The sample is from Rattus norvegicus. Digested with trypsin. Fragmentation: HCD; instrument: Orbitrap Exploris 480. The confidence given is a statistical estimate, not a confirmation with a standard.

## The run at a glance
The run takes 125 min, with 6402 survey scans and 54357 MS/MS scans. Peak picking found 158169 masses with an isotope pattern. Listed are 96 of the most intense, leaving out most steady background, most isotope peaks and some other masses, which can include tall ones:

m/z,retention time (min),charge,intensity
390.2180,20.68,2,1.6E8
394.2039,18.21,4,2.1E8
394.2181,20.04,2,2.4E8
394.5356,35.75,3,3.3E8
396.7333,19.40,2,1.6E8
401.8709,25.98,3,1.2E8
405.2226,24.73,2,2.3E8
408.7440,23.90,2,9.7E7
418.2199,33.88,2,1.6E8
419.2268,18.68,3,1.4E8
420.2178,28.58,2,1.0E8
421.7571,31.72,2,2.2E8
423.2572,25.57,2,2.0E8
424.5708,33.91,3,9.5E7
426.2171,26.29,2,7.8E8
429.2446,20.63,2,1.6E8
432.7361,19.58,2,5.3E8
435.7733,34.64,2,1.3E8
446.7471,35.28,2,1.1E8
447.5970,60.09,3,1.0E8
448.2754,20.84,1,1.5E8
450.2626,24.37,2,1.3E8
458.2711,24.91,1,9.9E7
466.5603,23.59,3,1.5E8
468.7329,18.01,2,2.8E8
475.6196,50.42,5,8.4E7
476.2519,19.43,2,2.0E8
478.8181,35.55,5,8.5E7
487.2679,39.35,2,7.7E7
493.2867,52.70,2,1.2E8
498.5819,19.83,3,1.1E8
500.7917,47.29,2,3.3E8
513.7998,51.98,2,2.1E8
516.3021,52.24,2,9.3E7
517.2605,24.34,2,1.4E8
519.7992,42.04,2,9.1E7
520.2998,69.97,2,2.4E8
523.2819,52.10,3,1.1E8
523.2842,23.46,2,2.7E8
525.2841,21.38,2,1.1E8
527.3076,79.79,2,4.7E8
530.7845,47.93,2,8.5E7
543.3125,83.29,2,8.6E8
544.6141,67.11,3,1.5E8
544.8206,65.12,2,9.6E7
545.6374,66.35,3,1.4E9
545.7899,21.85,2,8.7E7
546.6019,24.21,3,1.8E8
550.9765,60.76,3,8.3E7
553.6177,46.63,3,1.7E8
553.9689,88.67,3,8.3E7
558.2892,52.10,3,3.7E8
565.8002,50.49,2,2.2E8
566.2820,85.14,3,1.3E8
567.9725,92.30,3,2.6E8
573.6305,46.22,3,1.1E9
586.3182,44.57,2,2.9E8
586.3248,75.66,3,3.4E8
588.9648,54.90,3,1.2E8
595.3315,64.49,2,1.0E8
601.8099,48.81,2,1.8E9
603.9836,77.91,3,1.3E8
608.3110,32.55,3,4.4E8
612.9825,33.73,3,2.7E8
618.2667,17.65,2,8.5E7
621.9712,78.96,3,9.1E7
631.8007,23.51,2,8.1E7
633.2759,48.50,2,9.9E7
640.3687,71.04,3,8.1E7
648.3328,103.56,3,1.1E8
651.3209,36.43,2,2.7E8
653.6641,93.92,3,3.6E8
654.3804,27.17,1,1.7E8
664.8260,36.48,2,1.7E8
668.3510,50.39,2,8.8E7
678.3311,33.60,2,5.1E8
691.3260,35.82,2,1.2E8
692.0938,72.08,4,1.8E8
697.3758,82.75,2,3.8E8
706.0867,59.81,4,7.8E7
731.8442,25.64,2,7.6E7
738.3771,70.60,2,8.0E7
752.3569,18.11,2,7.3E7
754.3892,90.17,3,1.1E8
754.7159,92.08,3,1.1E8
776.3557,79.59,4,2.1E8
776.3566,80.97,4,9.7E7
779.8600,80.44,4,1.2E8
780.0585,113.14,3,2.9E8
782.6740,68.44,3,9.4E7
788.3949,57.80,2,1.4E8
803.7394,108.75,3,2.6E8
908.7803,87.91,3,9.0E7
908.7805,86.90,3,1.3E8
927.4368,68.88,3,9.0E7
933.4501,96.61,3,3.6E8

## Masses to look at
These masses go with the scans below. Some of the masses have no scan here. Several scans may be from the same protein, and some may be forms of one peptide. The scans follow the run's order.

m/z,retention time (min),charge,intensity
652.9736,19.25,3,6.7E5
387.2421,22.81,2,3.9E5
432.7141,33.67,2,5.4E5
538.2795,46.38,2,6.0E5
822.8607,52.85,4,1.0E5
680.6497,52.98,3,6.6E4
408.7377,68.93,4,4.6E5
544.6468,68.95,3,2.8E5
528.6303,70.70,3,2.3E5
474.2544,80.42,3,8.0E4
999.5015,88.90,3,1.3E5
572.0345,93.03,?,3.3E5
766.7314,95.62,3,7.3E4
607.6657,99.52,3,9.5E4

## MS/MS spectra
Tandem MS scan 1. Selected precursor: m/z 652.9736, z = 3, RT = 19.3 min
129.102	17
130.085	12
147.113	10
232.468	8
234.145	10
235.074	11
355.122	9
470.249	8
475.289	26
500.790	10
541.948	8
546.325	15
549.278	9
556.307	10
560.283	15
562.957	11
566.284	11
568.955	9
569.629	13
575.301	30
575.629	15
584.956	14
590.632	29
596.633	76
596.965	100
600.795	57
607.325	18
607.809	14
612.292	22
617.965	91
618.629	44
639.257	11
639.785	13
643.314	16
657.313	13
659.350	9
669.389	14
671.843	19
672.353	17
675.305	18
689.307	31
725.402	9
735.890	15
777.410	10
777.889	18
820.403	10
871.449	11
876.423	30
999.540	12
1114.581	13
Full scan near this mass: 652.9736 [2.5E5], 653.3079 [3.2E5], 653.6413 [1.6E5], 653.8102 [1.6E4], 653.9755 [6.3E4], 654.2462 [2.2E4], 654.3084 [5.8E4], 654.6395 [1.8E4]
Suggested sequence: unassigned

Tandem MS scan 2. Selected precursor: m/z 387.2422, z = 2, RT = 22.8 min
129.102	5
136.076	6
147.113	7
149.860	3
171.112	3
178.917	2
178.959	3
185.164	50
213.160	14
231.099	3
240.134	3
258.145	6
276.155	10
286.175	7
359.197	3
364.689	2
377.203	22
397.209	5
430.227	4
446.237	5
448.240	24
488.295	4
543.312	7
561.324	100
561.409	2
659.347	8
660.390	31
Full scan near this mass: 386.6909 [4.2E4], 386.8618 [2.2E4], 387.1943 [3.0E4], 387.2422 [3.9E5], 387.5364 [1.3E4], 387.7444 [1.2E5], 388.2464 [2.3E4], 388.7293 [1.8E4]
Suggested sequence: LVLATEK
Est. probability: 0.99
Protein: Angiotensinogen (Agt, P01015)
Identified fragments: y1 = 147.113, y2 = 276.155, y3 = 377.203, y4 = 448.240, y5 = 561.324, y6 = 660.390, b2 = 213.160, y1-H2O = 129.102, y2-H2O = 258.145, y4-H2O = 430.227, y5-H2O = 543.312, a2 = 185.164, int. TE = 231.099, int. LAT = 286.175

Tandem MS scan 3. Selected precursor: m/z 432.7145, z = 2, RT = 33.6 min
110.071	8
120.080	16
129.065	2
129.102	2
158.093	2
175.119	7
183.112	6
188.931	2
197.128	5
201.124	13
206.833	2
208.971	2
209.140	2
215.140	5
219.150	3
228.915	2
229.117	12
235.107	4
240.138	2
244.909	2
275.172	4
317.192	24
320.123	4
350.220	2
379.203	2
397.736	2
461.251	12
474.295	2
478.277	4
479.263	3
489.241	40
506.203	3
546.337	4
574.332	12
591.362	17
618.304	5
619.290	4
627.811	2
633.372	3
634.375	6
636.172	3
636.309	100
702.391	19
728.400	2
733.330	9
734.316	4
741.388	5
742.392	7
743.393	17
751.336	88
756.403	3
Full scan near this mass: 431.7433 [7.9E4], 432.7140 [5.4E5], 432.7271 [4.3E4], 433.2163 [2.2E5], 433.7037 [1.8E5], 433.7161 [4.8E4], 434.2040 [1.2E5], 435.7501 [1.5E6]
Suggested sequence: IDFGDAAR
Est. probability: 0.99
Protein: Guanine nucleotide-binding protein G(i) subunit alpha-1 (Gnai1, P10824)
Identified fragments: y1 = 175.119, y3 = 317.192, y5 = 489.241, y6 = 636.309, y7 = 751.336, b2 = 229.117, y1-NH3 = 158.093, y6-H2O = 618.304, y7-H2O = 733.330, y7-NH3 = 734.316, a2 = 201.124, int. DFG = 320.123, Imm-F = 120.080

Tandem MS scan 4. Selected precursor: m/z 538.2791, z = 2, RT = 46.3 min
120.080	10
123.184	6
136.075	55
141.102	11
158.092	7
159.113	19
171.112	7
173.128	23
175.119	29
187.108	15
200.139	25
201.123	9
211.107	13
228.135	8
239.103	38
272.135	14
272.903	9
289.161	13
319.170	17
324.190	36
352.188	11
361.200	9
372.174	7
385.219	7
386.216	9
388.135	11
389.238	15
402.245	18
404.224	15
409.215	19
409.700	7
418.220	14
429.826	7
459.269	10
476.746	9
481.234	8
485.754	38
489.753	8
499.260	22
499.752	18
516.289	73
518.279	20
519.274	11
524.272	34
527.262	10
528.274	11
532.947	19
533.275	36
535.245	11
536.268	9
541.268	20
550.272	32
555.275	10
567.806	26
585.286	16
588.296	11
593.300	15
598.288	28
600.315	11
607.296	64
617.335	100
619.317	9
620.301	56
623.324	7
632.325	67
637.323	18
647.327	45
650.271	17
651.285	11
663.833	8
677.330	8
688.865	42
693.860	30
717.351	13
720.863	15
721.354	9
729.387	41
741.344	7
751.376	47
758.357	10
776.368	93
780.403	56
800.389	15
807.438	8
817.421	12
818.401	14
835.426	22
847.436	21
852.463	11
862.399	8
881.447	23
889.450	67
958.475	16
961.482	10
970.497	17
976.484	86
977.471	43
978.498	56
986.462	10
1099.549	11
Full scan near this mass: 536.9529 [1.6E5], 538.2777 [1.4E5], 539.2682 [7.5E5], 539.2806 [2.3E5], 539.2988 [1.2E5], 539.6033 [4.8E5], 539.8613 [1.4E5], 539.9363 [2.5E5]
Suggested sequence: VSIEEELEK
Est. probability: 0.99
Protein: Potassium channel tetramerization domain containing 16 (Kctd16, A0ABK0M5I7)
Identified fragments: y3 = 389.238, y4 = 518.279, y5 = 647.327, y6 = 776.368, y7 = 889.450, y8 = 976.484, b2 = 187.108, y6-H2O = 758.357, y8-H2O = 958.475, a2 = 159.113

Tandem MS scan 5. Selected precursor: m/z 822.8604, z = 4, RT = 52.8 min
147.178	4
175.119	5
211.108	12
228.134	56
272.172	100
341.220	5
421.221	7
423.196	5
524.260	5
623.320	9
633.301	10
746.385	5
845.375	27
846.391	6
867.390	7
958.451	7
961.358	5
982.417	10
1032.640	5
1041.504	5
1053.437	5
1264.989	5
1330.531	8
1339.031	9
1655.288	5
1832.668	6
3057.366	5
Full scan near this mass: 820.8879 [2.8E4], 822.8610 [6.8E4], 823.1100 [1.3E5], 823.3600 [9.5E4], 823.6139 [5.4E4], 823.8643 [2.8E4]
Suggested sequence: VQIPVSHPDPDPVSDNEDDSYDEDVHDPR
Est. probability: 0.90
Protein: Tight junction protein ZO-1 (Tjp1, A0A0G2K2P5)
Identified fragments: y1 = 175.119, y2 = 272.172, y4 = 524.260, y5 = 623.320, y7 = 867.390, y8 = 982.417, b2 = 228.134, b3 = 341.220, y11-NH3 = 1330.531, b2-NH3 = 211.108, b12-NH3^2 = 633.301, int. PVSH = 421.221

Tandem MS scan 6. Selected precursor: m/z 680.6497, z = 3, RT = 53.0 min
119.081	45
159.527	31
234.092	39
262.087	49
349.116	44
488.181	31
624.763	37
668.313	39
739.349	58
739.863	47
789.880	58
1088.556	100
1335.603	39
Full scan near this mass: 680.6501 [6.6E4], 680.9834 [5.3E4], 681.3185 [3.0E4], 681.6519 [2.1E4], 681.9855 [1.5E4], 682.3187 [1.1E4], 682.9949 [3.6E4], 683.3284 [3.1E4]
Suggested sequence: TC(cam)SLTAASC(cam)PHFC(cam)SVLTK
Est. probability: 0.90
Protein: Ribonuclease inhibitor (Rnh1, P29315)
Identified fragments: y9 = 1088.556, y11 = 1335.603, y11^2 = 668.313, y13^2 = 739.349, y14^2 = 789.880, b2 = 262.087, b3 = 349.116, a2 = 234.092

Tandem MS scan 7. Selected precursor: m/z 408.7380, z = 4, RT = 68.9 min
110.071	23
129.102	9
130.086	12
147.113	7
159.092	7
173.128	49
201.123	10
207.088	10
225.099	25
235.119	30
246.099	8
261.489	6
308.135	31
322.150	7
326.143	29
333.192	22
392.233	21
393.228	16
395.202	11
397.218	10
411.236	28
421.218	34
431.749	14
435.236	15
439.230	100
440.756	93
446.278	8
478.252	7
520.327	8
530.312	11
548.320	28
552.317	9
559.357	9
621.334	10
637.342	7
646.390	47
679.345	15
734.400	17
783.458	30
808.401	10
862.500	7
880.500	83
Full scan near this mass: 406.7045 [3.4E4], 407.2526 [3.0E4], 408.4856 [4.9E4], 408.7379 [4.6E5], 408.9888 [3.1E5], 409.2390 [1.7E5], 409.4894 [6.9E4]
Suggested sequence: HSTLISIPHSLLWK
Est. probability: 0.99
Protein: Potassium channel tetramerization domain containing 16 (Kctd16, A0ABK0M5I7)
Identified fragments: y1 = 147.113, y2 = 333.192, y3 = 446.278, y4 = 559.357, y5 = 646.390, y6 = 783.458, y6^2 = 392.233, y7 = 880.500, y7^2 = 440.756, b2 = 225.099, b3 = 326.143, b4 = 439.230, b5 = 552.317, y1-H2O = 129.102, y1-NH3 = 130.086, y7-H2O = 862.500, y7-H2O^2 = 431.749, b2-H2O = 207.088, b3-H2O = 308.135, b4-H2O = 421.218, b6-H2O = 621.334, b13-H2O^2 = 734.400, a4 = 411.236, int. IS-CO = 173.128, int. IS = 201.123, int. PH = 235.119, int. PHS = 322.150, int. SIPH = 435.236, int. PHSLL = 548.320, Imm-H = 110.071, Imm-W = 159.092

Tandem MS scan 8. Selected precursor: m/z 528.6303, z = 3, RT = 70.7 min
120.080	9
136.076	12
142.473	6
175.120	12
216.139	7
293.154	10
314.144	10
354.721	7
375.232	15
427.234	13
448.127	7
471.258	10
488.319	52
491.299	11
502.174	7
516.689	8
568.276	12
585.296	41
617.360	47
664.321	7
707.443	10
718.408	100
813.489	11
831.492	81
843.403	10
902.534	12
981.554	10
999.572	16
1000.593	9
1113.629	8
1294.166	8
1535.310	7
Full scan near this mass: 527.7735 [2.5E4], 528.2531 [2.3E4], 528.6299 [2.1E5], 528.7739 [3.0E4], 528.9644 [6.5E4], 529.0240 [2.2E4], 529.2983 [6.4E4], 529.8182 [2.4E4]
Suggested sequence: SAIQANPALTELSLR
Est. probability: 0.99
Protein: Ribonuclease inhibitor (Rnh1, P29315)
Identified fragments: y1 = 175.120, y3 = 375.232, y4 = 488.319, y5 = 617.360, y6 = 718.408, y7 = 831.492, y8 = 902.534, y9 = 999.572, y10 = 1113.629, b5 = 471.258, b6 = 585.296, y7-H2O = 813.489, y9-H2O = 981.554, y9-H2O^2 = 491.299, b6-NH3 = 568.276, int. QAN = 314.144

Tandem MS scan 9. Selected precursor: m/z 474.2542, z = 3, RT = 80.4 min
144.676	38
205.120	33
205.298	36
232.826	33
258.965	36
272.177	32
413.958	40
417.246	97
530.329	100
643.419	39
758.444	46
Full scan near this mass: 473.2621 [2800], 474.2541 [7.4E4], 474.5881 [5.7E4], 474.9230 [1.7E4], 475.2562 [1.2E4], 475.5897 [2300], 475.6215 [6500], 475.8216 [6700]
Suggested sequence: GSYNLQDLLAQAK
Est. probability: 0.90
Protein: Angiotensinogen (Agt, P01015)
Identified fragments: y4 = 417.246, y5 = 530.329, y6 = 643.419, y7 = 758.444

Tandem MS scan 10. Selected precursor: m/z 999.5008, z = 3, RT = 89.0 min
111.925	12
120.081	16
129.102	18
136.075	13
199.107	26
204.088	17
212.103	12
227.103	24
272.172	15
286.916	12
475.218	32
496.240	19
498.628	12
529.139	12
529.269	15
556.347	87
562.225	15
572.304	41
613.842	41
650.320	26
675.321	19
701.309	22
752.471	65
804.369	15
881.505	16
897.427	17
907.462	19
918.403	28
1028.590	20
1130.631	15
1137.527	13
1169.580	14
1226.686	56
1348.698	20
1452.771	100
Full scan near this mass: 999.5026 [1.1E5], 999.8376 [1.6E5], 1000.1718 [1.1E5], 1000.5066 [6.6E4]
Suggested sequence: STC(pam)AQLENPSVETLPEPTFEPVPIQAK
Est. probability: 0.35
Protein: Angiotensinogen (Agt, P01015), if the peptide is right
Identified fragments: y5 = 556.347, y7 = 752.471, y8 = 881.505, y9 = 1028.590, y11 = 1226.686, y11^2 = 613.842, y13 = 1452.771, b5 = 562.225, b6 = 675.321, b7 = 804.369, b8 = 918.403, y1-H2O = 129.102, int. PT = 199.107, int. NP = 212.103, int. PE = 227.103, int. EPTF = 475.218, Imm-F = 120.081

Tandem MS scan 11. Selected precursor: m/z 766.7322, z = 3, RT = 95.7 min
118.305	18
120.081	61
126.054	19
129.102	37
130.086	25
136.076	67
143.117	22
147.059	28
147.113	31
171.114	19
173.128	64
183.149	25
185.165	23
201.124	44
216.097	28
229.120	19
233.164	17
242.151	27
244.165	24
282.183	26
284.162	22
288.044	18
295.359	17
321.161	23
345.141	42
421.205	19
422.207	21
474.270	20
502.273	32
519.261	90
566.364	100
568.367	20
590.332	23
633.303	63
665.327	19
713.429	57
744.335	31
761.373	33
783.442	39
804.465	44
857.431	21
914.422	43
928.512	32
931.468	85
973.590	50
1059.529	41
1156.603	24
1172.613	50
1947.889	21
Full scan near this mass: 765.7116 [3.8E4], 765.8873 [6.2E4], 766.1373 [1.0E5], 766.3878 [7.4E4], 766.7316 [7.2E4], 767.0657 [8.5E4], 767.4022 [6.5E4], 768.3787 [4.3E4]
Suggested sequence: TNELGDAGVGLVLQGLQNPTC(pam)K
Est. probability: 0.90
Protein: Ribonuclease inhibitor (Rnh1, P29315)
Identified fragments: y1 = 147.113, y2 = 321.161, y3 = 422.207, y4 = 519.261, y5 = 633.303, y8 = 931.468, y9 = 1059.529, y10 = 1172.613, b2 = 216.097, b3 = 345.141, b10 = 914.422, y1-H2O = 129.102, y1-NH3 = 130.086, y6-NH3 = 744.335

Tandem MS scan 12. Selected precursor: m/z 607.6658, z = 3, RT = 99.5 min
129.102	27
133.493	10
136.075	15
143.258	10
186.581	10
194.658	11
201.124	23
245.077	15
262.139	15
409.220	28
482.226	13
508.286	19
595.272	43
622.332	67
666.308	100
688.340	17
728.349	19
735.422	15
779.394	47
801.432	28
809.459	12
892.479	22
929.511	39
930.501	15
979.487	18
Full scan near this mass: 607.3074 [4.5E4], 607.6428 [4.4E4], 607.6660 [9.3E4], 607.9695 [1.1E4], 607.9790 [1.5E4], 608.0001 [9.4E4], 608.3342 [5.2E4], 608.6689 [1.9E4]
Suggested sequence: LKPEGLYQLLAGFEDK
Est. probability: 0.90
Protein: Inosine triphosphate pyrophosphatase (Itpa, D3ZW55)
Identified fragments: y2 = 262.139, y5 = 595.272, y6 = 666.308, y7 = 779.394, y8 = 892.479, b8 = 929.511, y1-H2O = 129.102, int. ED = 245.077, Imm-Y = 136.075
Another precursor seems to contribute: EGVVDLDLDELNVYAR [z=3] - y3 = 409.220, y4 = 508.286, y5 = 622.332, b7 = 728.349, y8 = 979.487

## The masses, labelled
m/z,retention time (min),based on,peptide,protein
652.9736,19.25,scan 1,unassigned,-
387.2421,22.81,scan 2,LVLATEK,Agt
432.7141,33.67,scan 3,IDFGDAAR,Gnai1
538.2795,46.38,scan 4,VSIEEELEK,Kctd16
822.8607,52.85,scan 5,VQIPVSHPDPDPVSDNEDDSYDEDVHDPR,Tjp1
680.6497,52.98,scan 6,TC(cam)SLTAASC(cam)PHFC(cam)SVLTK,Rnh1
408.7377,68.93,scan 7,HSTLISIPHSLLWK,Kctd16
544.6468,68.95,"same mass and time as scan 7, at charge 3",HSTLISIPHSLLWK,Kctd16
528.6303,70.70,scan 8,SAIQANPALTELSLR,Rnh1
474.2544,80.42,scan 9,GSYNLQDLLAQAK,Agt
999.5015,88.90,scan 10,STC(pam)AQLENPSVETLPEPTFEPVPIQAK (only a guess),"Agt, if the peptide is right"
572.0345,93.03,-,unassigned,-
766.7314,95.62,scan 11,TNELGDAGVGLVLQGLQNPTC(pam)K,Rnh1
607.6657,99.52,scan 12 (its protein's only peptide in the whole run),LKPEGLYQLLAGFEDK,Itpa (rests on one peptide)

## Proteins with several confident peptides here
- Scans 2 and 9: 2 peptides of Angiotensinogen (Agt, P01015). These scans cover residues 79-85 and 379-391 of its 477 residues. Scan 10 may belong here too.
- Scans 4 and 7: 2 peptides of Potassium channel tetramerization domain containing 16 (Kctd16, A0ABK0M5I7). These scans cover residues 40-53 and 388-396 of its 427 residues.
- Scans 6, 8 and 11: 3 peptides of Ribonuclease inhibitor (Rnh1, P29315). These scans cover residues 45-81 and 317-334 of its 456 residues.